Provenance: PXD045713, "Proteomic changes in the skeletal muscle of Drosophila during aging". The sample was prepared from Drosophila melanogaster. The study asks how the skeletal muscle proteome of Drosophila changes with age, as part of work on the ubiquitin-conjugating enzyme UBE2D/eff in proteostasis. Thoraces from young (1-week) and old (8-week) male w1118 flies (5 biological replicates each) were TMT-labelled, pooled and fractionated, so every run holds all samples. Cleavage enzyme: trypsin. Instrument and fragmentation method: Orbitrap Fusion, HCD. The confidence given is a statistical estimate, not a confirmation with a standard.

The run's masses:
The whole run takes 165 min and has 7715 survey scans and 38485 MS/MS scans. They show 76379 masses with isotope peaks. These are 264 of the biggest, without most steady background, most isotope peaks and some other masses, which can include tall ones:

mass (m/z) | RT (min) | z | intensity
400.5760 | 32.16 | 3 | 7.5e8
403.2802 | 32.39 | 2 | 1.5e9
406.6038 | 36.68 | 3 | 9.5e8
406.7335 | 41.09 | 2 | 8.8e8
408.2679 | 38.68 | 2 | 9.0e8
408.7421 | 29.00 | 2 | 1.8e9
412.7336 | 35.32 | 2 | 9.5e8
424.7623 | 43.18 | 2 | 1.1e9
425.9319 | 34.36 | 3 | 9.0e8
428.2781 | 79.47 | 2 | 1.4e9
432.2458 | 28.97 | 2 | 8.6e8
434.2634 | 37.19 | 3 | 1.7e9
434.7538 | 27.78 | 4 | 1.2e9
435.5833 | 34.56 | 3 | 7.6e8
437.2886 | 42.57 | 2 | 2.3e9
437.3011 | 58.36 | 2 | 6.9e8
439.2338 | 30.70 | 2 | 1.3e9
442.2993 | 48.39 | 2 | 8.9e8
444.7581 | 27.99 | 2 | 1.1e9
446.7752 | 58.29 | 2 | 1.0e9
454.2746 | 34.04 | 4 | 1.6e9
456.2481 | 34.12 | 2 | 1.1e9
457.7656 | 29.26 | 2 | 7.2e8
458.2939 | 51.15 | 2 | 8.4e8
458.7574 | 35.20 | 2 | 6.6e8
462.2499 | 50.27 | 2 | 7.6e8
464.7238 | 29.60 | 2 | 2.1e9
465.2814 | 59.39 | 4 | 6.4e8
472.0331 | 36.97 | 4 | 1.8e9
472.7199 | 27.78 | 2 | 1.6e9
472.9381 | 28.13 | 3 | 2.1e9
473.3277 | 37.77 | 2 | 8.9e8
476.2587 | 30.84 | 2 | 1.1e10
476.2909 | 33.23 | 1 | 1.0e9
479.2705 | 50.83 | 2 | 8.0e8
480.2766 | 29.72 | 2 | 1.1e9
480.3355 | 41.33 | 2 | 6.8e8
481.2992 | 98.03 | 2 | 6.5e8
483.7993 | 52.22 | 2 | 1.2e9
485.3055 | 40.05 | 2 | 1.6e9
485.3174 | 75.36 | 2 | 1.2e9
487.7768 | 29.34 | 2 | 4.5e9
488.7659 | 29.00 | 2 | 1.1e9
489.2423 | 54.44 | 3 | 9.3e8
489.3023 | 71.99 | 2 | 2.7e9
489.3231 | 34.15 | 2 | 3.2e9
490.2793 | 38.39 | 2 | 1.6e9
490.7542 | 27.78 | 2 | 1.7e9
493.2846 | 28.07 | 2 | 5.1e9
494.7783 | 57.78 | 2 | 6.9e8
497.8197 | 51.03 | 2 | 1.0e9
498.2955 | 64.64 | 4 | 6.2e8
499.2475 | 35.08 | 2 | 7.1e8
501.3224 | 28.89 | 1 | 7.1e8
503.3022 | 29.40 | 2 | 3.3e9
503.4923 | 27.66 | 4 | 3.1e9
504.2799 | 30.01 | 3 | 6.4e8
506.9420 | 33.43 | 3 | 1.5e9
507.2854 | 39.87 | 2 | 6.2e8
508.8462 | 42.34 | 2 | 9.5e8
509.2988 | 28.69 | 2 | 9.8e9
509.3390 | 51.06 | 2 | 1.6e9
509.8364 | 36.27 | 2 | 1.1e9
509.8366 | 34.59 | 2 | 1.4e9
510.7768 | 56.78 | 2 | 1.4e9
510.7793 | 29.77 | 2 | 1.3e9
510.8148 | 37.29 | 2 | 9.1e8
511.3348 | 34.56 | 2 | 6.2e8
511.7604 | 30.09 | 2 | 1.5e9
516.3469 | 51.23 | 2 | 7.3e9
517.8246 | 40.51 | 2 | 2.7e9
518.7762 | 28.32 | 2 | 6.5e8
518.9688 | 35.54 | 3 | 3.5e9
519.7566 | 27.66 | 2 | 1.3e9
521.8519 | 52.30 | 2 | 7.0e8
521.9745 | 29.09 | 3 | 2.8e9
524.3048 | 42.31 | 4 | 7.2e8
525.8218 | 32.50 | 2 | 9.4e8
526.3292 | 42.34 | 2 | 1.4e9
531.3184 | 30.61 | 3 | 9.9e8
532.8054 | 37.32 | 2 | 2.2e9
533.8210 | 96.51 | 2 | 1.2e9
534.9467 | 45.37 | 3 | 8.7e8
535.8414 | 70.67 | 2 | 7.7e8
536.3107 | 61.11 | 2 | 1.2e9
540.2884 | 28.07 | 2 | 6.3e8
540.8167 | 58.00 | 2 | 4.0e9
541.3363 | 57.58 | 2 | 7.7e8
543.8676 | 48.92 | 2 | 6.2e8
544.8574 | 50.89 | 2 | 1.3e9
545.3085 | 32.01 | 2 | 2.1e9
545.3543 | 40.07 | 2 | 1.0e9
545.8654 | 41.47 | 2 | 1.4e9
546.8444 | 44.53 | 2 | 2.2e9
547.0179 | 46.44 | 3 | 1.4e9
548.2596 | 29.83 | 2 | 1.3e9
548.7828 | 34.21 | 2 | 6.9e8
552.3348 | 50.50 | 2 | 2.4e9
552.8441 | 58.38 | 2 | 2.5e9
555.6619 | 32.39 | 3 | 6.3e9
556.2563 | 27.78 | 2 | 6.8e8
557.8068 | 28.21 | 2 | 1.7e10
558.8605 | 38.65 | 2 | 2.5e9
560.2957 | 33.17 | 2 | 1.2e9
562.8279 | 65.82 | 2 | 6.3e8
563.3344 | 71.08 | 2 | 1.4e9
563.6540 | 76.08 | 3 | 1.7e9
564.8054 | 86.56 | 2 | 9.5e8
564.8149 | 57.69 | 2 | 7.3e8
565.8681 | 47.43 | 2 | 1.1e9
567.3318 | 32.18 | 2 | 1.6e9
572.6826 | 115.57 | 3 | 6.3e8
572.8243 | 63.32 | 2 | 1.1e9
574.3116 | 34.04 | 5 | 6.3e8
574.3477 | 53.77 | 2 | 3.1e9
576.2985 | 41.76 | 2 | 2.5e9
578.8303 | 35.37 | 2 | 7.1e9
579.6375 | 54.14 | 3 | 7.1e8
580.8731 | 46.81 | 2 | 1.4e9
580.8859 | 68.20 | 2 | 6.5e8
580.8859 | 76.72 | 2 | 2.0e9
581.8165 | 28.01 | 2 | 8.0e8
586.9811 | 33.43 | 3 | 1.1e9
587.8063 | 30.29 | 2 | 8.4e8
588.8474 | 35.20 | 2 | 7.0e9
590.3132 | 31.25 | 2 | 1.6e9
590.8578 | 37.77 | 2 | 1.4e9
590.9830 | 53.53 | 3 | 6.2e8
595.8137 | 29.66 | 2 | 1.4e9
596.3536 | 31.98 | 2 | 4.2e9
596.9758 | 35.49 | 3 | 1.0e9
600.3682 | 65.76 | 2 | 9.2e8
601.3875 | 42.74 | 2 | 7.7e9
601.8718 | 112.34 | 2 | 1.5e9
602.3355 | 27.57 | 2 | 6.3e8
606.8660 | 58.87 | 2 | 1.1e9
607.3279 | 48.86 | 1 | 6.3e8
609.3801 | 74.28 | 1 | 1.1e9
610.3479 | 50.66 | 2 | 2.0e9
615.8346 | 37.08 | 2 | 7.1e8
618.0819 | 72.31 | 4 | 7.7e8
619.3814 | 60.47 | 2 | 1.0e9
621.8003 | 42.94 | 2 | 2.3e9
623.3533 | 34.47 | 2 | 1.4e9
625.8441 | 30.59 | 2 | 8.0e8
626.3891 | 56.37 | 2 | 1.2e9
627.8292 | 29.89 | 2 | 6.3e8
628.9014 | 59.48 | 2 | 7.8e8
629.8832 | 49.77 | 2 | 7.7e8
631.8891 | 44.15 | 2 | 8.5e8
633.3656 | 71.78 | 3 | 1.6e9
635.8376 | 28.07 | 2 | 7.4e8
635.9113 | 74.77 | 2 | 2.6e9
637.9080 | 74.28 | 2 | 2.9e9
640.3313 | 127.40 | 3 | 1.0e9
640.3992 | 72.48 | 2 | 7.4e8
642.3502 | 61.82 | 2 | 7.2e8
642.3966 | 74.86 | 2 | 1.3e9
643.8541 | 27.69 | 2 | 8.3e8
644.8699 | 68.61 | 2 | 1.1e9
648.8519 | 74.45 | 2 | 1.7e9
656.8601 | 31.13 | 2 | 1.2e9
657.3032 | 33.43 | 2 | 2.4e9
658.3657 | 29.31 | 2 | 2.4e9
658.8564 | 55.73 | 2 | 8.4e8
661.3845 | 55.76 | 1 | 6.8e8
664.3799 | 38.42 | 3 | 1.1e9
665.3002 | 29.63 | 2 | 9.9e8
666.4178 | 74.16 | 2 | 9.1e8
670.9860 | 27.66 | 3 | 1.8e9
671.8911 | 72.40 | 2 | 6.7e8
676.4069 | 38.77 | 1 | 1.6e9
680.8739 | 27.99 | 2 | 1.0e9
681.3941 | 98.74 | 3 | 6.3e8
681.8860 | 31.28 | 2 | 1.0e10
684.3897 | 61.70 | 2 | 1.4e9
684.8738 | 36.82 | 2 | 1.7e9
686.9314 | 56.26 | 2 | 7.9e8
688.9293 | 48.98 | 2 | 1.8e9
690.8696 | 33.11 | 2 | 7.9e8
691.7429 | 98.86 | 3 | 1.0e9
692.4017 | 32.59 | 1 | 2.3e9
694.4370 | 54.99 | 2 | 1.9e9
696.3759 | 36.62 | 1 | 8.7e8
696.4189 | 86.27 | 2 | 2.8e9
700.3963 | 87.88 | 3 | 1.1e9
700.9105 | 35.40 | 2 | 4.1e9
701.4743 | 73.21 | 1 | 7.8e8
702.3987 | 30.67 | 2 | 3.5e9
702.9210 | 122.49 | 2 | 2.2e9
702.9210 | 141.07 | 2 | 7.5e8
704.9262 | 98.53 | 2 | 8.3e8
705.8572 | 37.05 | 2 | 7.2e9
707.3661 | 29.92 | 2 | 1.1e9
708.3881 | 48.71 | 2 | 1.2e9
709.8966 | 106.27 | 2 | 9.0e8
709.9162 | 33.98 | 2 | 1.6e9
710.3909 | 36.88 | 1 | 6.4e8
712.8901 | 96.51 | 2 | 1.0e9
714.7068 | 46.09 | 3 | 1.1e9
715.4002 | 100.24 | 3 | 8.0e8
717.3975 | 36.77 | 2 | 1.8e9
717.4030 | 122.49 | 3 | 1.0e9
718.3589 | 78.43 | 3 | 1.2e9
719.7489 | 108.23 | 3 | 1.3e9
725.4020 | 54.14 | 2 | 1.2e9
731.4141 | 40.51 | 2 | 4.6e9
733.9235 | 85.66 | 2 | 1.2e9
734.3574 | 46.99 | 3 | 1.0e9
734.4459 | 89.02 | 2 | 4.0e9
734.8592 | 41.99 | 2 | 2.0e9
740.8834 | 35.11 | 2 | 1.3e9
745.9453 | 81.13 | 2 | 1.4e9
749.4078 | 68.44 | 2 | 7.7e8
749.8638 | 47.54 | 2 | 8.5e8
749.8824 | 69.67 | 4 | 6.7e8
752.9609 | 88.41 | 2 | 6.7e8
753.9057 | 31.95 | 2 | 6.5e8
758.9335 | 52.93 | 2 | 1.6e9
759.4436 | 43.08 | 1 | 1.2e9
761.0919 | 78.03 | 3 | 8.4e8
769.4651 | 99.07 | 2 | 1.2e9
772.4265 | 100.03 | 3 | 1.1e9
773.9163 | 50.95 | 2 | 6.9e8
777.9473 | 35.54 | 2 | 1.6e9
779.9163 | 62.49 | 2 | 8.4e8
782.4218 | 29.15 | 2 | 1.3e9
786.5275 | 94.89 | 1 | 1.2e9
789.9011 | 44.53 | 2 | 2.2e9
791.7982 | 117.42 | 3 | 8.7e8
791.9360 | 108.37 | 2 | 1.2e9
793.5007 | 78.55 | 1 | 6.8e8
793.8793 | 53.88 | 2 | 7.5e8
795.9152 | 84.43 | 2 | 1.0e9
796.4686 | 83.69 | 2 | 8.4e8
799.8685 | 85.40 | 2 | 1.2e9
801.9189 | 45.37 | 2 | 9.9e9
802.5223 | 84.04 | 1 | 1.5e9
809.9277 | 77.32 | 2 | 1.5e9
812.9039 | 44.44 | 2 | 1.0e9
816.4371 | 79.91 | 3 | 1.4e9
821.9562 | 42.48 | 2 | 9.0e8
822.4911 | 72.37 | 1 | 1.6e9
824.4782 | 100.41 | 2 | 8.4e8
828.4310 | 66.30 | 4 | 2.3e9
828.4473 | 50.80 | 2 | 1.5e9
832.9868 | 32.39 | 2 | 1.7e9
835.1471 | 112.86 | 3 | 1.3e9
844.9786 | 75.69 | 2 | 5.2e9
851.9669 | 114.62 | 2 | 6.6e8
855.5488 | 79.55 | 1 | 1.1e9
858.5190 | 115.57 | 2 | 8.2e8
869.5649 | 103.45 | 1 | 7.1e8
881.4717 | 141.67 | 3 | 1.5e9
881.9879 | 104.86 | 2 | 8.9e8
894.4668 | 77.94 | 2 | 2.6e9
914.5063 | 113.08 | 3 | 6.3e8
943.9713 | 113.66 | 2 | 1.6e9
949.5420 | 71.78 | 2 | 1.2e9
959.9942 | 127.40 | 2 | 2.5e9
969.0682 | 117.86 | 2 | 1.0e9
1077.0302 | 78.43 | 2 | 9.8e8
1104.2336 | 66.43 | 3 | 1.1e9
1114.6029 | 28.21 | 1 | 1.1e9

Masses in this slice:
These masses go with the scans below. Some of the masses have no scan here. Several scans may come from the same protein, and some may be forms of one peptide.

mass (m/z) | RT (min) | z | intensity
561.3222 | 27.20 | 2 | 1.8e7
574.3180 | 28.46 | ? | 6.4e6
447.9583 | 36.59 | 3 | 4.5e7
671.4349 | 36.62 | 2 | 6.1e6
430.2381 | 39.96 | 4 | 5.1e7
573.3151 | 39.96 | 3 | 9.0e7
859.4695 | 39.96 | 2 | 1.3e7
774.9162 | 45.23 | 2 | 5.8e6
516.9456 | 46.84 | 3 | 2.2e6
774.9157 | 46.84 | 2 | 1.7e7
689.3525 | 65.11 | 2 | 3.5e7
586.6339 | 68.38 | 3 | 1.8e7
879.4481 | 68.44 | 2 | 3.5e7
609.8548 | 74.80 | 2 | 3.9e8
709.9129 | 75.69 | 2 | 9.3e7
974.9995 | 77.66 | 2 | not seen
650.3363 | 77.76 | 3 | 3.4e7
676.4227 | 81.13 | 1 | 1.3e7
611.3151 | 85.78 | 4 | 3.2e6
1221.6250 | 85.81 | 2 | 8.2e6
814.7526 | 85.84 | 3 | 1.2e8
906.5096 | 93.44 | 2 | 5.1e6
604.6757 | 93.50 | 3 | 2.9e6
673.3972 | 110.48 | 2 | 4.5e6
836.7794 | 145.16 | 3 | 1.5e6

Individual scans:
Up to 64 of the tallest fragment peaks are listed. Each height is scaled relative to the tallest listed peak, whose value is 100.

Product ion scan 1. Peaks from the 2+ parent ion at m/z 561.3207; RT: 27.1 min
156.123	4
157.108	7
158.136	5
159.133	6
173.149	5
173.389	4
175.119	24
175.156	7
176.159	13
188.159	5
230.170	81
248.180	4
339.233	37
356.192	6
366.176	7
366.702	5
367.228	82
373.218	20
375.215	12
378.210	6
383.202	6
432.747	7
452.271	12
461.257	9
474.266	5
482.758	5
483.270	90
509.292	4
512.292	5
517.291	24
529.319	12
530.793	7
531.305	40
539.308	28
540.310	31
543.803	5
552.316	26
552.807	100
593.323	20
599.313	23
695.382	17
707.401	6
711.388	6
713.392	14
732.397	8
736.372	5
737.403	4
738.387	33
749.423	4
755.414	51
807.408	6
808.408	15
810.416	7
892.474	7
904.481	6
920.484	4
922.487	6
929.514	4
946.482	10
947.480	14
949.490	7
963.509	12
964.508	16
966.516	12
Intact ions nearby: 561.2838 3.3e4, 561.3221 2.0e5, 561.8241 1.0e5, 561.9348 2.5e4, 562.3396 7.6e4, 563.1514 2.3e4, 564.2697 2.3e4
Peak identities: 157.108 = y1-H2O, 175.119 = y1, 230.170 = cleaved tag, 339.233 = a1, 356.192 = y3-NH3, 366.702 = b4-NH3++, 367.228 = b1, 373.218 = y3, 375.215 = b4++, 378.210 = y6++, 383.202 = internal-PER, 474.266 = b6++, 512.292 = y4-NH3, 529.319 = y4, 552.316 = p-H2O++, 552.807 = p-NH3++, 593.323 = b3, 732.397 = b4-NH3, 737.403 = y6-H2O, 738.387 = y6-NH3, 749.423 = b4, 755.414 = y6, 929.514 = b6-H2O
Candidate: (tmt)-HPERPTR
Confidence: 35%
Protein: alpha-glucosidase (CG14935, A9UND4), if the peptide is right

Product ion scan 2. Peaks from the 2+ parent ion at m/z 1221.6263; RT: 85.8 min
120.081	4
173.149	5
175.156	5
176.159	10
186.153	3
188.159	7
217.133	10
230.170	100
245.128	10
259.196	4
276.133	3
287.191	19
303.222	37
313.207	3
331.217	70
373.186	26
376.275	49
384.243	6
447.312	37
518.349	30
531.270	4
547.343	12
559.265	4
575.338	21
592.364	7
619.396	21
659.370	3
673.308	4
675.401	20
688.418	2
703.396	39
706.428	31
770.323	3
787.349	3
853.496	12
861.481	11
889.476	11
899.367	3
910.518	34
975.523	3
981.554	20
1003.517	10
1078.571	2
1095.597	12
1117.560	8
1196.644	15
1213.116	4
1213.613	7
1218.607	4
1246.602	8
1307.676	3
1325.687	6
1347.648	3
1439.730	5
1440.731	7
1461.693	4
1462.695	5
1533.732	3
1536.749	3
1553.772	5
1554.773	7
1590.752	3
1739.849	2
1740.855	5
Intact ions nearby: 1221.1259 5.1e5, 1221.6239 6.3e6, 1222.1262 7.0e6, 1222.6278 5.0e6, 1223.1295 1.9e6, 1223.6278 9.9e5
Peak identities: 120.081 = imm. F, 217.133 = internal-PF-CO, 230.170 = cleaved tag, 245.128 = internal-PF, 276.133 = internal-FQ, 303.222 = a1, 331.217 = b1, 373.186 = internal-PFQ, 376.275 = y1, 447.312 = y2, 518.349 = y3, 547.343 = a3, 559.265 = internal-PFQW, 575.338 = b3, 619.396 = y4, 673.308 = internal-PFQWN, 675.401 = a4, 688.418 = y5-H2O, 703.396 = b4, 706.428 = y5, 787.349 = internal-PFQWNN, 853.496 = y6, 861.481 = a5, 889.476 = b5, 910.518 = y7, 975.523 = a6, 981.554 = y8, 1003.517 = b6, 1078.571 = y9-NH3, 1095.597 = y9, 1117.560 = b7, 1196.644 = y10, 1213.116 = p-NH3++, 1213.613 = p-NH3++ M+1, 1218.607 = a8, 1246.602 = b8, 1307.676 = y11-H2O, 1325.687 = y11, 1347.648 = b9, 1439.730 = y12, 1440.731 = y12 M+1, 1461.693 = b10, 1462.695 = b10 M+1, 1536.749 = y13-NH3, 1553.772 = y13, 1554.773 = y13 M+1, 1739.849 = y14, 1740.855 = y14 M+1
Candidate: (tmt)-TPFQWNNETNAGFSTAAK(tmt)
Confidence: 99%
Protein: alpha-glucosidase (CG14935, A9UND4)

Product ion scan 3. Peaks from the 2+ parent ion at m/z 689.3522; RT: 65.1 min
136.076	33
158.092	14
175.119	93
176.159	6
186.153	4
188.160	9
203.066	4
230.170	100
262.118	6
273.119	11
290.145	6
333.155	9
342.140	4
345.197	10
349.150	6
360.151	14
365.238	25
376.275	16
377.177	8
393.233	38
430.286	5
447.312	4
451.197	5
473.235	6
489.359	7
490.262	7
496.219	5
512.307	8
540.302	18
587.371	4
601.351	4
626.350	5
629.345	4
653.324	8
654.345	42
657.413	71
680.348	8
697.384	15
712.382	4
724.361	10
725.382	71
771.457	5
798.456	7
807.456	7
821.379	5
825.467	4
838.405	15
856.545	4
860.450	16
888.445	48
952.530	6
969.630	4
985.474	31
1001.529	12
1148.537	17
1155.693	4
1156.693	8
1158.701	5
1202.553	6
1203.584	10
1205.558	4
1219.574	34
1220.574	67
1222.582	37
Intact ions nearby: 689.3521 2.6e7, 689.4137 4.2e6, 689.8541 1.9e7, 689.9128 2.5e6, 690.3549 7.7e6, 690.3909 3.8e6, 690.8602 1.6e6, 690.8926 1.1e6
Peak identities: 136.076 = imm. Y, 158.092 = y1-NH3, 175.119 = y1, 203.066 = internal-SD, 230.170 = cleaved tag, 262.118 = internal-FN, 273.119 = y2-NH3, 290.145 = y2, 333.155 = internal-FNA, 349.150 = internal-NAY, 360.151 = y3-NH3, 365.238 = a1, 377.177 = y3, 393.233 = b1, 473.235 = y4-NH3, 490.262 = y4, 496.219 = internal-FNAY, 512.307 = a2, 540.302 = b2, 626.350 = a3, 653.324 = y5, 654.345 = b3, 680.348 = p-H2O++, 697.384 = a4, 724.361 = y6, 725.382 = b4, 821.379 = y7-NH3, 838.405 = y7, 860.450 = a5, 888.445 = b5, 985.474 = y8, 1001.529 = b6, 1203.584 = b8
Candidate: (tmt)-YFNAYLSDR
Confidence: 99%
Protein: Crossveinless d (cv-d, Q9VF24)

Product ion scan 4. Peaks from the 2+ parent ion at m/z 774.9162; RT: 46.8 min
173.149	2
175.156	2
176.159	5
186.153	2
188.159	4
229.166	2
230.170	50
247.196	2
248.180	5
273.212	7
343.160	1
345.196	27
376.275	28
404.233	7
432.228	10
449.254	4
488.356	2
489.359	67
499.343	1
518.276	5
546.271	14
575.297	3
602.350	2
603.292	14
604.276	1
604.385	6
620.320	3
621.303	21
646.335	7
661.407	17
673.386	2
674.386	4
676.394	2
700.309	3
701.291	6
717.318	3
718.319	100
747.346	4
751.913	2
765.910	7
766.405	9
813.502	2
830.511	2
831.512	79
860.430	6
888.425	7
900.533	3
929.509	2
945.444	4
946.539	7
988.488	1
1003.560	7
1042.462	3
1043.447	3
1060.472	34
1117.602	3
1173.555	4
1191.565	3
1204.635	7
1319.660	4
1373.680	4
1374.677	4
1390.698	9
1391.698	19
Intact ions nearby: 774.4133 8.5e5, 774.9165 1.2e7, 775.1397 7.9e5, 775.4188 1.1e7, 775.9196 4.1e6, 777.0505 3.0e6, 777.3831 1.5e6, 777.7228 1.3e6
Peak identities: 230.170 = cleaved tag, 343.160 = internal-GDGI, 345.196 = b1, 376.275 = y1, 404.233 = a2, 432.228 = b2, 489.359 = y2, 518.276 = a3, 546.271 = b3, 575.297 = a4, 603.292 = b4, 604.385 = y3, 661.407 = y4, 700.309 = b5-H2O, 701.291 = b5-NH3, 718.319 = b5, 765.910 = p-H2O++, 766.405 = p-NH3++, 813.502 = y6-H2O, 831.512 = y6, 860.430 = a7, 888.425 = b7, 929.509 = y7-NH3, 945.444 = b8, 946.539 = y7, 1003.560 = y8, 1042.462 = b9-H2O, 1043.447 = b9-NH3, 1060.472 = b9, 1117.602 = y9, 1173.555 = b10, 1204.635 = y10
Candidate: (tmt)-DSNGDGIGDLK(tmt)
Confidence: 99%
Protein: alpha-glucosidase (CG14935, A9UND4)

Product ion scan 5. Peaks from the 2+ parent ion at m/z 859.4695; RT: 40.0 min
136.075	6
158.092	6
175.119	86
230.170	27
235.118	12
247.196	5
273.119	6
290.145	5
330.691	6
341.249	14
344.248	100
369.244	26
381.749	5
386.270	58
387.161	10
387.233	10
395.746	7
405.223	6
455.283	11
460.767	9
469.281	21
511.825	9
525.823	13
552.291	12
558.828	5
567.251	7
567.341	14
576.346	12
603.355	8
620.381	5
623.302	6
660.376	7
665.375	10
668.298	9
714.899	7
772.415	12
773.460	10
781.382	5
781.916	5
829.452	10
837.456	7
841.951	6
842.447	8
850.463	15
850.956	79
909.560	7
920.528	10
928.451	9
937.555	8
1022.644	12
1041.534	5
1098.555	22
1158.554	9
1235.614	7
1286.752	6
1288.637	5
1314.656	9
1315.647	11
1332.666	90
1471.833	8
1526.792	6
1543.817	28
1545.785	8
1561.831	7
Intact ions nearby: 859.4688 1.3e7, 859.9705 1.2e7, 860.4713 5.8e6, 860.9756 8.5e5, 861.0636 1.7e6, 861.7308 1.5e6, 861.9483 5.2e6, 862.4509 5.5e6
Peak identities: 136.075 = imm. Y, 158.092 = y1-NH3, 175.119 = y1, 230.170 = cleaved tag, 235.118 = internal-PH, 273.119 = y2-NH3, 290.145 = y2, 386.270 = b1, 387.161 = y3-NH3, 405.223 = internal-PHGL, 460.767 = b6-NH3++, 469.281 = b6++, 525.823 = b7++, 552.291 = internal-PHGLF, 567.251 = y4, 567.341 = b8-H2O++, 576.346 = b8++, 603.355 = b3-NH3, 620.381 = b3, 660.376 = b4-NH3, 665.375 = internal-PHGLFI, 668.298 = y5, 714.899 = b10++, 772.415 = b11++, 773.460 = b5-NH3, 781.382 = y6, 850.463 = p-H2O++, 850.956 = p-NH3++, 909.560 = a6, 920.528 = b6-NH3, 928.451 = y7, 937.555 = b6, 1041.534 = y8, 1098.555 = y9, 1235.614 = y10, 1314.656 = y11-H2O, 1315.647 = y11-NH3, 1332.666 = y11, 1526.792 = b11-NH3, 1543.817 = b11
Candidate: (tmt)-RPHGLFITYNDR
Confidence: 99%
Protein: Malic enzyme (Men-b, E1JIZ4)

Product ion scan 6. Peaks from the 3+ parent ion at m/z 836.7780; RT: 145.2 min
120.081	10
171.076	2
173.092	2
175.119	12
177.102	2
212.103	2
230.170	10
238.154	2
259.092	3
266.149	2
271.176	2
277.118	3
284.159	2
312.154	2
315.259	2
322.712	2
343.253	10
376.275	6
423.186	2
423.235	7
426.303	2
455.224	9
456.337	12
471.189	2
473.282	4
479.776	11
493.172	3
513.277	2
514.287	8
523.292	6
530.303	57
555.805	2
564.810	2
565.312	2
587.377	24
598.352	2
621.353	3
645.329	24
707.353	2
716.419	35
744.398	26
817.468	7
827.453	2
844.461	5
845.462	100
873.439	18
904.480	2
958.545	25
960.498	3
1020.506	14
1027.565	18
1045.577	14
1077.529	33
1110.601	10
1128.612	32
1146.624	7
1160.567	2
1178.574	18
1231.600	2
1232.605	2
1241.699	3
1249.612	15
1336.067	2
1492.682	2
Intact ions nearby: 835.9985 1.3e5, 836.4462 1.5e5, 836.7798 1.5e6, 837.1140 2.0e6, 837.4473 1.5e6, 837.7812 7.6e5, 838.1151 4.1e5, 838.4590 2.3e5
Peak identities: 120.081 = imm. F, 173.092 = internal-AT, 175.119 = y1, 230.170 = cleaved tag, 259.092 = internal-EE, 271.176 = y2-NH3, 277.118 = internal-FE, 315.259 = a1, 343.253 = b1, 456.337 = b2, 473.282 = y4, 513.277 = y5-NH3, 530.303 = y5, 587.377 = b3, 645.329 = y6, 716.419 = b4, 744.398 = y7, 817.468 = a5, 827.453 = b5-H2O, 845.462 = b5, 873.439 = y8, 958.545 = b6, 1020.506 = y9, 1027.565 = b7-H2O, 1045.577 = b7, 1077.529 = y10, 1128.612 = b8-H2O, 1146.624 = b8, 1160.567 = y11-H2O, 1178.574 = y11, 1231.600 = y12-H2O, 1232.605 = y12-H2O M+1, 1241.699 = b9-H2O, 1249.612 = y12
Candidate: (tmt)-ILMEELSTLATGFEVDGGQLR
Confidence: 99%
Protein: Uncharacterized protein DmX (Rbcn-3A, Q24593)

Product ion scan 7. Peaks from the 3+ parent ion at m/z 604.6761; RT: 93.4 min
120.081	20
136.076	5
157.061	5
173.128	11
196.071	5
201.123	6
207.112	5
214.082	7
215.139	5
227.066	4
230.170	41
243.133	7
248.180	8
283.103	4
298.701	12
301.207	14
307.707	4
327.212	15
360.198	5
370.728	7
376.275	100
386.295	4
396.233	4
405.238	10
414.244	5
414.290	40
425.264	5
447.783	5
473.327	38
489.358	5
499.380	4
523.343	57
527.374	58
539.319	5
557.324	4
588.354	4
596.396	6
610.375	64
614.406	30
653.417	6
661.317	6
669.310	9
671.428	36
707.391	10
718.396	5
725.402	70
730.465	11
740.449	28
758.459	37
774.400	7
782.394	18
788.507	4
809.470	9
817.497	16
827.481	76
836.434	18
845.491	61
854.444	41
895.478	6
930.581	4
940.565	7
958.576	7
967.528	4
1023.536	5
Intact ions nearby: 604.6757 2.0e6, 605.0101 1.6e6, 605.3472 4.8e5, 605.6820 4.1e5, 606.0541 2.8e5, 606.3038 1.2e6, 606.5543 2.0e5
Peak identities: 120.081 = imm. F, 173.128 = internal-LS-CO, 201.123 = internal-LS, 215.139 = internal-LE-CO, 230.170 = cleaved tag, 243.133 = internal-LE, 301.207 = b1, 376.275 = y1, 386.295 = a2, 414.290 = b2, 499.380 = a3, 523.343 = y2, 527.374 = b3, 596.396 = b4-H2O, 610.375 = y3, 614.406 = b4, 653.417 = b5-H2O, 671.428 = b5, 707.391 = y4-H2O, 725.402 = y4, 730.465 = a6, 740.449 = b6-H2O, 758.459 = b6, 817.497 = a7, 827.481 = b7-H2O, 836.434 = y5-H2O, 845.491 = b7, 854.444 = y5, 930.581 = a8, 940.565 = b8-H2O, 958.576 = b8, 967.528 = y6
Candidate: (tmt)-ALLSGSSLEDSFK(tmt)
Confidence: 99%
Protein: Activator 1 subunit 5 (RfC3, Q9VKW3)

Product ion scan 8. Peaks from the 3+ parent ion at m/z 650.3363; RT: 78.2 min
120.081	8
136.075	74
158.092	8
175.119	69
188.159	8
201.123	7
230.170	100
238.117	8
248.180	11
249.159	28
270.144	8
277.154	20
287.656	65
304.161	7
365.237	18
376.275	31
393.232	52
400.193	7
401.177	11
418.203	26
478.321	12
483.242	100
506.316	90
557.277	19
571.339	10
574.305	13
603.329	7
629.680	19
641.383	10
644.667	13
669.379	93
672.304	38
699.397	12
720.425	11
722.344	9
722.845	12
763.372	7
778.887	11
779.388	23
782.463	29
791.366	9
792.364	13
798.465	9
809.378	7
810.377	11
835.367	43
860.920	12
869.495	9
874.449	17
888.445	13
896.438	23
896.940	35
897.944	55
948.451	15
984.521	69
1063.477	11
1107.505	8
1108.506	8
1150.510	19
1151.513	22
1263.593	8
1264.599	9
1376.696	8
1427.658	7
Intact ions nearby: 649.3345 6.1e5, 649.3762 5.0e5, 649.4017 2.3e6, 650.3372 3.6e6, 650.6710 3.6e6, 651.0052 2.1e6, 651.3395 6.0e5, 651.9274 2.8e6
Peak identities: 136.075 = imm. Y, 158.092 = y1-NH3, 175.119 = y1, 201.123 = internal-LS, 230.170 = cleaved tag, 249.159 = internal-LY-CO, 277.154 = internal-LY, 287.656 = y4++, 304.161 = y2, 365.237 = a1, 393.232 = b1, 400.193 = y3-H2O, 401.177 = y3-NH3, 418.203 = y3, 478.321 = a2, 483.242 = y7++, 506.316 = b2, 557.277 = y4-NH3, 574.305 = y4, 641.383 = a3, 669.379 = b3, 672.304 = y5-NH3, 722.344 = y11++, 722.845 = y11++ M+1, 778.887 = y12++, 782.463 = b4, 835.367 = y6-NH3, 869.495 = b5, 948.451 = y7-NH3, 984.521 = b6, 1063.477 = y8-NH3, 1150.510 = y9-NH3, 1151.513 = y9-NH3 M+1, 1263.593 = y10-NH3, 1264.599 = y10-NH3 M+1
Candidate: (tmt)-YLYLSDLYDRNER
Confidence: 99%
Protein: Malic enzyme (Men-b, E1JIZ4)

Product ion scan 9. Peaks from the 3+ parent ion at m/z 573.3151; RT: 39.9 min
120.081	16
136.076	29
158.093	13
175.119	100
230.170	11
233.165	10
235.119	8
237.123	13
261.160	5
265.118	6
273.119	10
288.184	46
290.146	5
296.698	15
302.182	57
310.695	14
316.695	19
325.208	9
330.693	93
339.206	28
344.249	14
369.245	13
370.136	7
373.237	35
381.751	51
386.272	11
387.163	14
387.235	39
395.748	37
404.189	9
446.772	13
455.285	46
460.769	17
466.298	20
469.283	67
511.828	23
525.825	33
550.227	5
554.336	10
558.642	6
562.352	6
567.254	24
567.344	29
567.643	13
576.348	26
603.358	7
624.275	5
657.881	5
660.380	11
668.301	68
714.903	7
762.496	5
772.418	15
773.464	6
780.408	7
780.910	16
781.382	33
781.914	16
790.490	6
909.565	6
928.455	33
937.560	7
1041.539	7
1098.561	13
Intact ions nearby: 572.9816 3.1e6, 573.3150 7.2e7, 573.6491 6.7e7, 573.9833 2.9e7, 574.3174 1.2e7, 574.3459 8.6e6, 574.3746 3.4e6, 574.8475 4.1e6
The same neutral mass as scan 5, at another charge and at about the same time. Shared peaks include scan 5's y1, y2, y4, y5, y6, y7, y8 and y9.
Peak identities: 120.081 = imm. F, 136.076 = imm. Y, 158.093 = y1-NH3, 175.119 = y1, 230.170 = cleaved tag, 233.165 = internal-LF-CO, 235.119 = internal-PH, 237.123 = internal-TY-CO, 261.160 = internal-LF, 265.118 = internal-TY, 273.119 = y2-NH3, 290.146 = y2, 302.182 = b3-NH3++, 310.695 = b3++, 330.693 = b4-NH3++, 339.206 = b4++, 386.272 = b1, 387.163 = y3-NH3, 387.235 = b5-NH3++, 395.748 = b5++, 404.189 = y3, 460.769 = b6-NH3++, 466.298 = b2-NH3, 469.283 = b6++, 525.825 = b7++, 550.227 = y4-NH3, 567.254 = y4, 567.344 = b8-H2O++, 567.643 = p-NH3+++, 576.348 = b8++, 603.358 = b3-NH3, 657.881 = b9++, 660.380 = b4-NH3, 668.301 = y5, 714.903 = b10++, 762.496 = a5, 772.418 = b11++, 773.464 = b5-NH3, 781.382 = y6, 790.490 = b5, 909.565 = a6, 928.455 = y7, 937.560 = b6, 1041.539 = y8, 1098.561 = y9
Candidate: (tmt)-RPHGLFITYNDR
Confidence: 99%
Protein: Malic enzyme (Men-b, E1JIZ4)

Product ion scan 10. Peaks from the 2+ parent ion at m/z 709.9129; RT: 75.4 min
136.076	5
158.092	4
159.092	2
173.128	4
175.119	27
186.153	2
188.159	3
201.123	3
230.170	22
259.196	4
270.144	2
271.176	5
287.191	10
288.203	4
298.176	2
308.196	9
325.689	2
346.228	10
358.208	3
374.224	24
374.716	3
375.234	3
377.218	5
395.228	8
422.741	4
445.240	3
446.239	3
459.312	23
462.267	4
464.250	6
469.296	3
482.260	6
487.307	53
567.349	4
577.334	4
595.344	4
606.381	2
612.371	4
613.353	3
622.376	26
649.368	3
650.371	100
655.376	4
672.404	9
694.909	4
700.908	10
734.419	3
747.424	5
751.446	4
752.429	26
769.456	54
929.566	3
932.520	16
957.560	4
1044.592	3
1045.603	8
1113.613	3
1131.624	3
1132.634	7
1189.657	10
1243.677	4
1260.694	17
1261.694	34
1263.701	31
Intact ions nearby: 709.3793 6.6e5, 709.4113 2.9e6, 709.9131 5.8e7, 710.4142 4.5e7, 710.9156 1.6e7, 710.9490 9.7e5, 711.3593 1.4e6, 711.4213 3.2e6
Peak identities: 136.076 = imm. Y, 158.092 = y1-NH3, 173.128 = internal-SL-CO, 175.119 = y1, 201.123 = internal-SL, 230.170 = cleaved tag, 259.196 = a1, 271.176 = y2-NH3, 287.191 = b1, 288.203 = y2, 298.176 = internal-PLS, 308.196 = internal-PPL, 346.228 = a2, 358.208 = y3-NH3, 374.224 = b2, 375.234 = y3, 395.228 = internal-PPLS, 445.240 = y4-NH3, 459.312 = a3, 462.267 = y4, 469.296 = b3-H2O, 482.260 = internal-PPLSS, 487.307 = b3, 595.344 = internal-PPLSSI, 622.376 = a4, 650.371 = b4, 655.376 = y6-NH3, 672.404 = y6, 700.908 = p-H2O++, 747.424 = b5, 751.446 = y7-H2O, 752.429 = y7-NH3, 769.456 = y7, 929.566 = a7, 932.520 = y8, 957.560 = b7, 1044.592 = b8, 1045.603 = y9, 1113.613 = b9-H2O, 1131.624 = b9, 1132.634 = y10
Candidate: (tmt)-GSLYPPLSSIR
Confidence: 99%
Protein: Malic enzyme (Men-b, E1JIZ4)

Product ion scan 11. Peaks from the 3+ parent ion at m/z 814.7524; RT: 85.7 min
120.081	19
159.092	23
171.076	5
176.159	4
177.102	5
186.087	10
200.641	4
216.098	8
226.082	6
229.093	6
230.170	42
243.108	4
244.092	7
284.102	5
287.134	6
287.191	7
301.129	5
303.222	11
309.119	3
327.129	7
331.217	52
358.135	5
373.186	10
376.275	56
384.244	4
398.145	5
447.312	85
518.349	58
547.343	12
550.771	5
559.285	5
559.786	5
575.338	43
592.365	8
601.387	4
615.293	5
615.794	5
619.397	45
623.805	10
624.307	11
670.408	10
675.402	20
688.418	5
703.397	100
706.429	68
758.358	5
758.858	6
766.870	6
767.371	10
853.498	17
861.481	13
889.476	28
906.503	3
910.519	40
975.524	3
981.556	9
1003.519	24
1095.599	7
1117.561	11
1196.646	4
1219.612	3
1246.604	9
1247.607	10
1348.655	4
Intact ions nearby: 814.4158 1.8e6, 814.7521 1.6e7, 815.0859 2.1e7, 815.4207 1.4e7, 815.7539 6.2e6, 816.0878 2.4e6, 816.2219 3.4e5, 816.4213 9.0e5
Same neutral mass as scan 2, in a different charge state and at about the same time. The peaks in common include scan 2's y3, y4, y5, y6, y7, y8, y9 and y10.
Peak identities: 120.081 = imm. F, 159.092 = imm. W, 186.087 = internal-NA, 216.098 = internal-TN, 226.082 = internal-NE-H2O, 229.093 = internal-NN, 230.170 = cleaved tag, 243.108 = internal-NAG, 244.092 = internal-NE, 287.134 = internal-TNA, 301.129 = internal-WN, 303.222 = a1, 331.217 = b1, 358.135 = internal-NNE, 373.186 = internal-PFQ, 376.275 = y1, 447.312 = y2, 518.349 = y3, 547.343 = a3, 575.338 = b3, 601.387 = y4-H2O, 619.397 = y4, 675.402 = a4, 688.418 = y5-H2O, 703.397 = b4, 706.429 = y5, 853.498 = y6, 861.481 = a5, 889.476 = b5, 910.519 = y7, 975.524 = a6, 981.556 = y8, 1003.519 = b6, 1095.599 = y9, 1117.561 = b7, 1196.646 = y10, 1246.604 = b8, 1247.607 = b8 M+1
Candidate: (tmt)-TPFQWNNETNAGFSTAAK(tmt)
Confidence: 99%
Protein: alpha-glucosidase (CG14935, A9UND4)

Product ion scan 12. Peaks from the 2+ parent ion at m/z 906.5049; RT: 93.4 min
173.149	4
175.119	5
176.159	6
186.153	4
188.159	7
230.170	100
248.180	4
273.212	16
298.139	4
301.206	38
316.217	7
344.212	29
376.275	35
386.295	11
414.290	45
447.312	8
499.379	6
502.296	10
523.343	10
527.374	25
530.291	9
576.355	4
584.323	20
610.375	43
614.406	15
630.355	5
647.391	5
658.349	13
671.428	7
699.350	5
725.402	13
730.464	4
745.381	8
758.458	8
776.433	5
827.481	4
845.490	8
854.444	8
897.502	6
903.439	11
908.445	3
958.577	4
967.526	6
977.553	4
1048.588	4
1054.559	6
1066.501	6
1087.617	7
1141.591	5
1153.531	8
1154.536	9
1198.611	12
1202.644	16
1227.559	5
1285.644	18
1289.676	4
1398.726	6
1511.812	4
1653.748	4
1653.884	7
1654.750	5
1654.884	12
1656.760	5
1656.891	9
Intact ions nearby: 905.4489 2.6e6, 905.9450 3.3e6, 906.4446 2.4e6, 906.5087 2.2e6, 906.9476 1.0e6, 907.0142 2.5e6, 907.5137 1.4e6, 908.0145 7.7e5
The same neutral mass as scan 7, in a different charge state and at about the same time. Recurring here: that scan's b7, b8, y1, y2, y3, y4, y5 and y6.
Peak identities: 230.170 = cleaved tag, 273.212 = a1, 301.206 = b1, 376.275 = y1, 386.295 = a2, 414.290 = b2, 499.379 = a3, 523.343 = y2, 527.374 = b3, 610.375 = y3, 614.406 = b4, 671.428 = b5, 725.402 = y4, 730.464 = a6, 758.458 = b6, 827.481 = b7-H2O, 845.490 = b7, 854.444 = y5, 897.502 = p-H2O++, 958.577 = b8, 967.526 = y6, 1054.559 = y7, 1087.617 = b9, 1141.591 = y8, 1198.611 = y9, 1202.644 = b10, 1285.644 = y10, 1289.676 = b11, 1398.726 = y11, 1511.812 = y12
Candidate: (tmt)-ALLSGSSLEDSFK(tmt)
Confidence: 90%
Protein: Activator 1 subunit 5 (RfC3, Q9VKW3)

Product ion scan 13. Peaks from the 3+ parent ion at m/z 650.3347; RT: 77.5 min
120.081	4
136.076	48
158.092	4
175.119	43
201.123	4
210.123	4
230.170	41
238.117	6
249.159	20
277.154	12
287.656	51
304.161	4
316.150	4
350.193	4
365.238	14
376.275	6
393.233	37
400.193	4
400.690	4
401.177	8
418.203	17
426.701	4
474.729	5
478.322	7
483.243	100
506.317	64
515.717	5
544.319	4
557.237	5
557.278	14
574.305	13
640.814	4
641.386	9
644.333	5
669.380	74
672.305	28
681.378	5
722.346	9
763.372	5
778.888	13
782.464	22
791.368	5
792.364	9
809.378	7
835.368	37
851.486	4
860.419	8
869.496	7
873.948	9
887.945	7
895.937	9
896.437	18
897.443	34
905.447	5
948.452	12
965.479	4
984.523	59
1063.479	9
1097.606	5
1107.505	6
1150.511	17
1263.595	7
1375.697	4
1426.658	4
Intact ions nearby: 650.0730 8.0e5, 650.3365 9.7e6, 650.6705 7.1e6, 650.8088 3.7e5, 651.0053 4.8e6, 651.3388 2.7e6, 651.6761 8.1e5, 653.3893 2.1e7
Same precursor as scan 8. Recurring here: scan 8's y1, y2, y3, y4, y4++, y7++, y11++ and y12++.
Peak identities: 136.076 = imm. Y, 158.092 = y1-NH3, 175.119 = y1, 201.123 = internal-LS, 230.170 = cleaved tag, 249.159 = internal-LY-CO, 277.154 = internal-LY, 287.656 = y4++, 304.161 = y2, 316.150 = internal-LSD, 365.238 = a1, 393.233 = b1, 400.193 = y3-H2O, 401.177 = y3-NH3, 418.203 = y3, 426.701 = y6++, 474.729 = y7-NH3++, 478.322 = a2, 483.243 = y7++, 506.317 = b2, 557.278 = y4-NH3, 574.305 = y4, 640.814 = y10++, 641.386 = a3, 644.333 = p-H2O+++, 669.380 = b3, 672.305 = y5-NH3, 722.346 = y11++, 778.888 = y12++, 782.464 = b4, 835.368 = y6-NH3, 851.486 = b5-H2O, 869.496 = b5, 887.945 = b12++, 948.452 = y7-NH3, 965.479 = y7, 984.523 = b6, 1063.479 = y8-NH3, 1097.606 = b7, 1150.511 = y9-NH3, 1263.595 = y10-NH3, 1375.697 = b9, 1426.658 = y11-NH3
Candidate: (tmt)-YLYLSDLYDRNER
Confidence: 99%
Protein: Malic enzyme (Men-b, E1JIZ4)

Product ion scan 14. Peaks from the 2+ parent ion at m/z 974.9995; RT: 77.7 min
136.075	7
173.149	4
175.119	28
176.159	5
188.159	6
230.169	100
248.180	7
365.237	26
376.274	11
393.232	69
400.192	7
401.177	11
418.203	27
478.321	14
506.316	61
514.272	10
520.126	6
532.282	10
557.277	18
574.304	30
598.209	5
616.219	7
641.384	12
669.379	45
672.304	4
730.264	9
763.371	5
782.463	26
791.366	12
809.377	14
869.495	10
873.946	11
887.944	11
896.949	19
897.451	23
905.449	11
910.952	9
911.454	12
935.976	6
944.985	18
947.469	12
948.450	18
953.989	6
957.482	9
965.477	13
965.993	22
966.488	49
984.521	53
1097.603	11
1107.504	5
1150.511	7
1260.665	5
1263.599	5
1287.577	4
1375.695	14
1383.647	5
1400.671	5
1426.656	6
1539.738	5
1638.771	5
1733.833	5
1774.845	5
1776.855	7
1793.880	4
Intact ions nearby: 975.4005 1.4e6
The same neutral mass as scan 13, in a different charge state and at about the same time. Recurring here: that scan's b6, b7, b9, b12++, y1, y3, y4 and y7.
Peak identities: 136.075 = imm. Y, 175.119 = y1, 230.169 = cleaved tag, 365.237 = a1, 393.232 = b1, 400.192 = y3-H2O, 401.177 = y3-NH3, 418.203 = y3, 478.321 = a2, 506.316 = b2, 557.277 = y4-NH3, 574.304 = y4, 641.384 = a3, 669.379 = b3, 672.304 = y5-NH3, 782.463 = b4, 869.495 = b5, 887.944 = b12++, 947.469 = y7-H2O, 948.450 = y7-NH3, 965.477 = y7, 965.993 = p-H2O++, 966.488 = p-NH3++, 984.521 = b6, 1097.603 = b7, 1150.511 = y9-NH3, 1260.665 = b8, 1263.599 = y10-NH3, 1375.695 = b9, 1426.656 = y11-NH3, 1539.738 = y12-NH3
Candidate: (tmt)-YLYLSDLYDRNER
Confidence: 99%
Protein: Malic enzyme (Men-b, E1JIZ4)

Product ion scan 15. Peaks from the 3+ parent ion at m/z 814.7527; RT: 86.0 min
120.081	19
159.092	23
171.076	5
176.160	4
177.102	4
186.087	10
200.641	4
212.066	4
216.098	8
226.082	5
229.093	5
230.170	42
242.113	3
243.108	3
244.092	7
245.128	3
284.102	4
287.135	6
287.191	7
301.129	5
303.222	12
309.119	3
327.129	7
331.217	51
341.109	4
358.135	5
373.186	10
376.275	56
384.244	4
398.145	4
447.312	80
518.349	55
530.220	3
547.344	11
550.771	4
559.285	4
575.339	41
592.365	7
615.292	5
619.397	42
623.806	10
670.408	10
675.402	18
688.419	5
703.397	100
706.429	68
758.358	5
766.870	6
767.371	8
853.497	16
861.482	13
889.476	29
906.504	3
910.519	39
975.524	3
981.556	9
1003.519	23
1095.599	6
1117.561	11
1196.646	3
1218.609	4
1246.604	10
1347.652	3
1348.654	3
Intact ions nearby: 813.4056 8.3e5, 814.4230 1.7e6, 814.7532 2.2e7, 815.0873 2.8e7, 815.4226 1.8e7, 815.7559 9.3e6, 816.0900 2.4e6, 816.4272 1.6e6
Same precursor as scan 11 and at about the same time. Shared peaks include that scan's y3, y4, y5, y6, y7, y8, y9 and y10.
Peak identities: 120.081 = imm. F, 159.092 = imm. W, 186.087 = internal-NA, 216.098 = internal-TN, 226.082 = internal-NE-H2O, 229.093 = internal-NN, 230.170 = cleaved tag, 243.108 = internal-NAG, 244.092 = internal-NE, 245.128 = internal-PF, 287.135 = internal-TNA, 301.129 = internal-WN, 303.222 = a1, 331.217 = b1, 358.135 = internal-NNE, 373.186 = internal-PFQ, 376.275 = y1, 447.312 = y2, 518.349 = y3, 547.344 = a3, 575.339 = b3, 619.397 = y4, 675.402 = a4, 688.419 = y5-H2O, 703.397 = b4, 706.429 = y5, 853.497 = y6, 861.482 = a5, 889.476 = b5, 910.519 = y7, 975.524 = a6, 981.556 = y8, 1003.519 = b6, 1095.599 = y9, 1117.561 = b7, 1196.646 = y10, 1218.609 = a8, 1246.604 = b8, 1347.652 = b9, 1348.654 = b9 M+1
Candidate: (tmt)-TPFQWNNETNAGFSTAAK(tmt)
Confidence: 99%
Protein: alpha-glucosidase (CG14935, A9UND4)

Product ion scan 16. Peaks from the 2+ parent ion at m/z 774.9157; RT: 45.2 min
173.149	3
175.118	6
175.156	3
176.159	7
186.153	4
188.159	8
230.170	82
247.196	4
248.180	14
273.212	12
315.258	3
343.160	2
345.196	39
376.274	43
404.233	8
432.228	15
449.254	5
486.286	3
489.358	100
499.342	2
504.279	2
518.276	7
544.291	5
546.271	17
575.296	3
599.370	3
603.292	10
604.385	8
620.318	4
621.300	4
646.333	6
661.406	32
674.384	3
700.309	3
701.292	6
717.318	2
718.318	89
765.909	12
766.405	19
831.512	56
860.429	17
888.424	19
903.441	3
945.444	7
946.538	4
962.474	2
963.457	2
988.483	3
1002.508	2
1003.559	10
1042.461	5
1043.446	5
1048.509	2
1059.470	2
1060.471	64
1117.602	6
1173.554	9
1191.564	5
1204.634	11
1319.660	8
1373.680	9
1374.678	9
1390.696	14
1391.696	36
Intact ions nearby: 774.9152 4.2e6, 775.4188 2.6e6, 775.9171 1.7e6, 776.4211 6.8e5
Same precursor as scan 4, but 2 min earlier. Recurring here: that scan's y2, y3, y4, y6, y7, y8, y9 and y10.
Peak identities: 230.170 = cleaved tag, 343.160 = internal-GDGI, 345.196 = b1, 376.274 = y1, 404.233 = a2, 432.228 = b2, 489.358 = y2, 518.276 = a3, 546.271 = b3, 575.296 = a4, 603.292 = b4, 604.385 = y3, 661.406 = y4, 700.309 = b5-H2O, 701.292 = b5-NH3, 718.318 = b5, 765.909 = p-H2O++, 766.405 = p-NH3++, 831.512 = y6, 860.429 = a7, 888.424 = b7, 945.444 = b8, 946.538 = y7, 1003.559 = y8, 1042.461 = b9-H2O, 1043.446 = b9-NH3, 1060.471 = b9, 1117.602 = y9, 1173.554 = b10, 1204.634 = y10
Candidate: (tmt)-DSNGDGIGDLK(tmt)
Confidence: 99%
Protein: alpha-glucosidase (CG14935, A9UND4)

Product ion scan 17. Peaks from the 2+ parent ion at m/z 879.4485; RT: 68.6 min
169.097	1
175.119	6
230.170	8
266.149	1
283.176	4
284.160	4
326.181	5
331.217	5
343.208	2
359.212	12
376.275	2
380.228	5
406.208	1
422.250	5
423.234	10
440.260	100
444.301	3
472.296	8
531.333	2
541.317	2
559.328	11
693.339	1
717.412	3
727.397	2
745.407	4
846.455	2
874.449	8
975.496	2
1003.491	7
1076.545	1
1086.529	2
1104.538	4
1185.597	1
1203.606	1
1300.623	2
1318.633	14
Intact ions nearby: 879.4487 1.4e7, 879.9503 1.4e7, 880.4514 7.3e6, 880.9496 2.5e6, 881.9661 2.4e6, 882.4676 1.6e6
Peak identities: 169.097 = internal-PA, 175.119 = y1, 230.170 = cleaved tag, 266.149 = internal-PPA, 326.181 = y3-NH3, 331.217 = a1, 343.208 = y3, 359.212 = b1, 422.250 = y4-H2O, 423.234 = y4-NH3, 440.260 = y4, 444.301 = a2, 472.296 = b2, 531.333 = a3, 541.317 = b3-H2O, 559.328 = b3, 717.412 = a4, 727.397 = b4-H2O, 745.407 = b4, 846.455 = a5, 874.449 = b5, 975.496 = a6, 1003.491 = b6, 1076.545 = a7, 1086.529 = b7-H2O, 1104.538 = b7, 1185.597 = b8-H2O, 1203.606 = b8, 1300.623 = b9-H2O, 1318.633 = b9
Candidate: (tmt)-ELSWEETVDPPAR
Confidence: 99%
Protein: alpha-glucosidase (CG14935, A9UND4)

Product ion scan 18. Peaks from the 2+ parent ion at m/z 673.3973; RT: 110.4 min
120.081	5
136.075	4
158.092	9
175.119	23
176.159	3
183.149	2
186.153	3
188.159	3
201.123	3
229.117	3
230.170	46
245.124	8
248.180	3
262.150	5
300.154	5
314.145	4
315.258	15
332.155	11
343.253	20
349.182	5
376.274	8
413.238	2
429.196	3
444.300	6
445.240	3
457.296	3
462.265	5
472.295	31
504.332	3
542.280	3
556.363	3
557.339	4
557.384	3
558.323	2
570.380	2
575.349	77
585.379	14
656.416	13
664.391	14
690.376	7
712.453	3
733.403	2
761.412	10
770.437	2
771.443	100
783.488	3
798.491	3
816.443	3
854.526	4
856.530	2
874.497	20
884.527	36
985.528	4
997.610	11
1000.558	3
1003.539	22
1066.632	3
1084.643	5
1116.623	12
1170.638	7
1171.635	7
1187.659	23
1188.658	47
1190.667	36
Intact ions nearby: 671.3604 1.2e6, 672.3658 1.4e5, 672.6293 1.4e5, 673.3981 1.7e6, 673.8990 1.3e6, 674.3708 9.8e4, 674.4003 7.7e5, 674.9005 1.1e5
Peak identities: 158.092 = y1-NH3, 175.119 = y1, 201.123 = internal-LS, 229.117 = internal-DL, 230.170 = cleaved tag, 245.124 = y2-NH3, 262.150 = y2, 300.154 = internal-LAD, 315.258 = a1, 332.155 = y3-NH3, 343.253 = b1, 349.182 = y3, 413.238 = internal-LADL, 429.196 = internal-ELAD, 444.300 = a2, 445.240 = y4-NH3, 462.265 = y4, 472.295 = b2, 557.339 = y5-H2O, 557.384 = a3, 558.323 = y5-NH3, 575.349 = y5, 585.379 = b3, 656.416 = b4, 664.391 = p-H2O++, 690.376 = y6, 761.412 = y7, 771.443 = b5, 856.530 = a6, 874.497 = y8, 884.527 = b6, 985.528 = y9-H2O, 997.610 = b7, 1003.539 = y9, 1066.632 = b8-H2O, 1084.643 = b8
Candidate: (tmt)-LELADLLSSR
Confidence: 99%
Protein: LP06937p (Dmel\CG7702, Q9VE49)

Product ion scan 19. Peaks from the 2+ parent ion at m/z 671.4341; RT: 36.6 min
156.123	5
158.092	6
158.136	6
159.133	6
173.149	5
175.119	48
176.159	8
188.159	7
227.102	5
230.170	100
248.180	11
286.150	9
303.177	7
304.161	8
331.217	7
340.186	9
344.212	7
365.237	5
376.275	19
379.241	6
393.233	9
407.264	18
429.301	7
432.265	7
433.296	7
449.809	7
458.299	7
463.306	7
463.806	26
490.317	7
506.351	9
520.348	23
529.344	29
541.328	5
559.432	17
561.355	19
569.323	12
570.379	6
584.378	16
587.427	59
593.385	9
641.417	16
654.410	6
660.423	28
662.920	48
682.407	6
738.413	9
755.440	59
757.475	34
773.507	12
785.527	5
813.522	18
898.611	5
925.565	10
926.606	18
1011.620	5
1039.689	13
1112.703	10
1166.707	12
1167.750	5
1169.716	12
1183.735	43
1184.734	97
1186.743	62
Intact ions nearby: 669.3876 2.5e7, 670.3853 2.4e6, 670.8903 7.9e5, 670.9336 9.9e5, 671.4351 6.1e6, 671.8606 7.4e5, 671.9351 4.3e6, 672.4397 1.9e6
Peak identities: 158.092 = y1-NH3, 175.119 = y1, 230.170 = cleaved tag, 286.150 = y2-NH3, 303.177 = y2, 340.186 = internal-PEL, 463.806 = b4++, 520.348 = b5++, 529.344 = y4, 559.432 = a1, 584.378 = b6++, 587.427 = b1, 662.920 = p-NH3++, 738.413 = y6-NH3, 755.440 = y6, 785.527 = a3, 813.522 = b3, 898.611 = a4, 926.606 = b4, 1039.689 = b5, 1167.750 = b6
Candidate: (tmt)-K(tmt)PELIQR
Confidence: 85%
Protein: RE21427p (CG32195-RA, C7LAD5)

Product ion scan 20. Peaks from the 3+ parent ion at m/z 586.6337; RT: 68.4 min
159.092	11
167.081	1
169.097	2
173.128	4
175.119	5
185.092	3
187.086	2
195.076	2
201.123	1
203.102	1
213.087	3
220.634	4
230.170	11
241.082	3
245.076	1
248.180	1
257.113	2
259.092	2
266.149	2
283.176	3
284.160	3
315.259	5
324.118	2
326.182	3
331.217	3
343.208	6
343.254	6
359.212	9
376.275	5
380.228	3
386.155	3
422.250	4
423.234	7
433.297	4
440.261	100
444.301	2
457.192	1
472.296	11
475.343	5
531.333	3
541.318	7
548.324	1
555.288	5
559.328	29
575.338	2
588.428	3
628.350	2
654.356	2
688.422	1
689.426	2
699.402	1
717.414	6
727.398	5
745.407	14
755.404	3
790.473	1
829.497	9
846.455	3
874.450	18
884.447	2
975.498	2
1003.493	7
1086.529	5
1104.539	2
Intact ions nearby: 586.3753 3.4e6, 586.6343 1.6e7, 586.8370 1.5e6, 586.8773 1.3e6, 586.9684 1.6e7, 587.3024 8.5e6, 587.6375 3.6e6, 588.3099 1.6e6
Same neutral mass as scan 17, at another charge and at about the same time. The peaks in common include that scan's b3, b4, b5, b6, b7, y1, y3 and y4.
Peak identities: 159.092 = imm. W, 169.097 = internal-PA, 173.128 = internal-LS-CO, 175.119 = y1, 185.092 = internal-DP-CO, 201.123 = internal-LS, 213.087 = internal-DP, 220.634 = y4++, 230.170 = cleaved tag, 241.082 = internal-EE-H2O, 259.092 = internal-EE, 266.149 = internal-PPA, 326.182 = y3-NH3, 331.217 = a1, 343.208 = y3, 359.212 = b1, 422.250 = y4-H2O, 423.234 = y4-NH3, 440.261 = y4, 444.301 = a2, 472.296 = b2, 531.333 = a3, 541.318 = b3-H2O, 555.288 = y5, 559.328 = b3, 654.356 = y6, 717.414 = a4, 727.398 = b4-H2O, 745.407 = b4, 755.404 = y7, 846.455 = a5, 874.450 = b5, 884.447 = y8, 975.498 = a6, 1003.493 = b6, 1086.529 = b7-H2O, 1104.539 = b7
Candidate: (tmt)-ELSWEETVDPPAR
Confidence: 99%
Protein: alpha-glucosidase (CG14935, A9UND4)

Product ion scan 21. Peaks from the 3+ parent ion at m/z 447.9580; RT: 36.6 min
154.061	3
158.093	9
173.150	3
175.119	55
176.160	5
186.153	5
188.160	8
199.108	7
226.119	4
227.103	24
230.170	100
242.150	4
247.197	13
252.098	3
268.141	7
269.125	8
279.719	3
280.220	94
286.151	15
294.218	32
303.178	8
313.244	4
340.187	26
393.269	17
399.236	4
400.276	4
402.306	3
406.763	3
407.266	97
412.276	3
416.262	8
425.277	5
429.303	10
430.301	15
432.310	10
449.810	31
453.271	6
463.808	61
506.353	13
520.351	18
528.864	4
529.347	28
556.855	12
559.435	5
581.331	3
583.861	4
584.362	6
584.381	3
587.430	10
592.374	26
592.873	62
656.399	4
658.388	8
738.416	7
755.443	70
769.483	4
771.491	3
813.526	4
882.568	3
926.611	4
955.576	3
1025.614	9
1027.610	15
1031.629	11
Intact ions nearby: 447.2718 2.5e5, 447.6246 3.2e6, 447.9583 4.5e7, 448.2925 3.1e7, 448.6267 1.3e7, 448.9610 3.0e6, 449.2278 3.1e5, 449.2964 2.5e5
Same neutral mass as scan 19, in a different charge state and at about the same time. The peaks in common include scan 19's b4, b4++, b5++, b6++, y1, y2, y4 and y6.
Peak identities: 158.093 = y1-NH3, 175.119 = y1, 199.108 = internal-PE-CO, 227.103 = internal-PE, 230.170 = cleaved tag, 242.150 = internal-IQ, 286.151 = y2-NH3, 294.218 = b1++, 303.178 = y2, 340.187 = internal-PEL, 399.236 = y3-NH3, 407.266 = b3++, 416.262 = y3, 453.271 = internal-PELI, 463.808 = b4++, 520.351 = b5++, 529.347 = y4, 559.435 = a1, 581.331 = internal-PELIQ, 584.381 = b6++, 587.430 = b1, 658.388 = y5, 738.416 = y6-NH3, 755.443 = y6, 813.526 = b3, 926.611 = b4
Candidate: (tmt)-K(tmt)PELIQR
Confidence: 99%
Protein: RE21427p (CG32195-RA, C7LAD5)

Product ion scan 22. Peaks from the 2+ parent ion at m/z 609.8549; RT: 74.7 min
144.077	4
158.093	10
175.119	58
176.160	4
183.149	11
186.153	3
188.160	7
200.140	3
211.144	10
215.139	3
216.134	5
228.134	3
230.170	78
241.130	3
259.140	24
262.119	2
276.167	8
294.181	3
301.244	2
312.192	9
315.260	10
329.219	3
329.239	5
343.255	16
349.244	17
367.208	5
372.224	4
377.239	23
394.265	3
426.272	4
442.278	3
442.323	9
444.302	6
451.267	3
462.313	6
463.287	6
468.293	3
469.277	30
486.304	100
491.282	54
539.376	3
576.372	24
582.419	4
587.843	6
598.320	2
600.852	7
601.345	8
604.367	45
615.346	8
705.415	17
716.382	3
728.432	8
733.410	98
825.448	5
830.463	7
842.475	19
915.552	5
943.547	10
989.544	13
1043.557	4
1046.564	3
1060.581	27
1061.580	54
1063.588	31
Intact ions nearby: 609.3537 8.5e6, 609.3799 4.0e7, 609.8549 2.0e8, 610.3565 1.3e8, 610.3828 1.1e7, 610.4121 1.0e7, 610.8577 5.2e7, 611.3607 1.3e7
Peak identities: 158.093 = y1-NH3, 175.119 = y1, 183.149 = internal-PL-CO, 200.140 = internal-NI-CO, 211.144 = internal-PL, 215.139 = internal-LT, 228.134 = internal-NI, 230.170 = cleaved tag, 259.140 = y2-NH3, 276.167 = y2, 294.181 = internal-PLT-H2O, 312.192 = internal-PLT, 349.244 = a1, 372.224 = y3-NH3, 377.239 = b1, 463.287 = a2, 468.293 = y4-H2O, 469.277 = y4-NH3, 486.304 = y4, 491.282 = b2, 576.372 = a3, 598.320 = y5-NH3, 600.852 = p-H2O++, 601.345 = p-NH3++, 604.367 = b3, 615.346 = y5, 705.415 = a4, 716.382 = b4-NH3, 728.432 = y6, 733.410 = b4, 825.448 = y7-NH3, 830.463 = b5, 842.475 = y7, 915.552 = a6, 943.547 = b6
Candidate: (tmt)-FNIEPLTR
Confidence: 99%
Protein: alpha-glucosidase (CG14935, A9UND4)

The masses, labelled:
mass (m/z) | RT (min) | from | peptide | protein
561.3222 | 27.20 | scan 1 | (tmt)-HPERPTR (only a guess) | alpha-glucosidase (A9UND4), if the peptide is right
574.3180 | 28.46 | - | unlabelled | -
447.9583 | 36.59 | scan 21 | (tmt)-K(tmt)PELIQR | RE21427p (C7LAD5)
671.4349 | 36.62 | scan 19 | (tmt)-K(tmt)PELIQR | RE21427p (C7LAD5)
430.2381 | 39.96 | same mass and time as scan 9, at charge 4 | (tmt)-RPHGLFITYNDR | Men-b
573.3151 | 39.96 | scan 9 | (tmt)-RPHGLFITYNDR | Men-b
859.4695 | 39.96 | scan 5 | (tmt)-RPHGLFITYNDR | Men-b
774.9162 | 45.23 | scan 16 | (tmt)-DSNGDGIGDLK(tmt) | alpha-glucosidase (A9UND4)
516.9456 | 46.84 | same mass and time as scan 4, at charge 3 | (tmt)-DSNGDGIGDLK(tmt) | alpha-glucosidase (A9UND4)
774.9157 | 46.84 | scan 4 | (tmt)-DSNGDGIGDLK(tmt) | alpha-glucosidase (A9UND4)
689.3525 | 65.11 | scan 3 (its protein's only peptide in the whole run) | (tmt)-YFNAYLSDR | cv-d (rests on one peptide)
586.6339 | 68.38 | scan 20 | (tmt)-ELSWEETVDPPAR | alpha-glucosidase (A9UND4)
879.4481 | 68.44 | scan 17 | (tmt)-ELSWEETVDPPAR | alpha-glucosidase (A9UND4)
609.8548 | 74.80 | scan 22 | (tmt)-FNIEPLTR | alpha-glucosidase (A9UND4)
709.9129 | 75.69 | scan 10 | (tmt)-GSLYPPLSSIR | Men-b
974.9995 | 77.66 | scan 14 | (tmt)-YLYLSDLYDRNER | Men-b
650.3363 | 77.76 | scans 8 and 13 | (tmt)-YLYLSDLYDRNER | Men-b
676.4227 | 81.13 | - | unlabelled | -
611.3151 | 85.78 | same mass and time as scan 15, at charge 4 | (tmt)-TPFQWNNETNAGFSTAAK(tmt) | alpha-glucosidase (A9UND4)
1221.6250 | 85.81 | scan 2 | (tmt)-TPFQWNNETNAGFSTAAK(tmt) | alpha-glucosidase (A9UND4)
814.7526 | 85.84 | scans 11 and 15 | (tmt)-TPFQWNNETNAGFSTAAK(tmt) | alpha-glucosidase (A9UND4)
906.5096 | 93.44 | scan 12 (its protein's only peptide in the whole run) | (tmt)-ALLSGSSLEDSFK(tmt) | RfC3 (rests on one peptide)
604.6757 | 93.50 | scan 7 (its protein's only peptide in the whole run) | (tmt)-ALLSGSSLEDSFK(tmt) | RfC3 (rests on one peptide)
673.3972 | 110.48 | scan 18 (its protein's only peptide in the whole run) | (tmt)-LELADLLSSR | LP06937p (Q9VE49) (rests on one peptide)
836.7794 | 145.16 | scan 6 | (tmt)-ILMEELSTLATGFEVDGGQLR | Rbcn-3A

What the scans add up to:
- Scans 2, 4, 11, 15, 16, 17, 20 and 22: 4 peptides of alpha-glucosidase (CG14935, A9UND4). These scans cover residues 50-60, 410-422, 439-456 and 501-508 of its 583 residues. Scan 1 may belong here too.
- Scans 5, 8, 9, 10, 13 and 14: 3 peptides of Malic enzyme (Men-b, E1JIZ4). These scans cover residues 110-122, 157-168 and 536-546 of its 624 residues.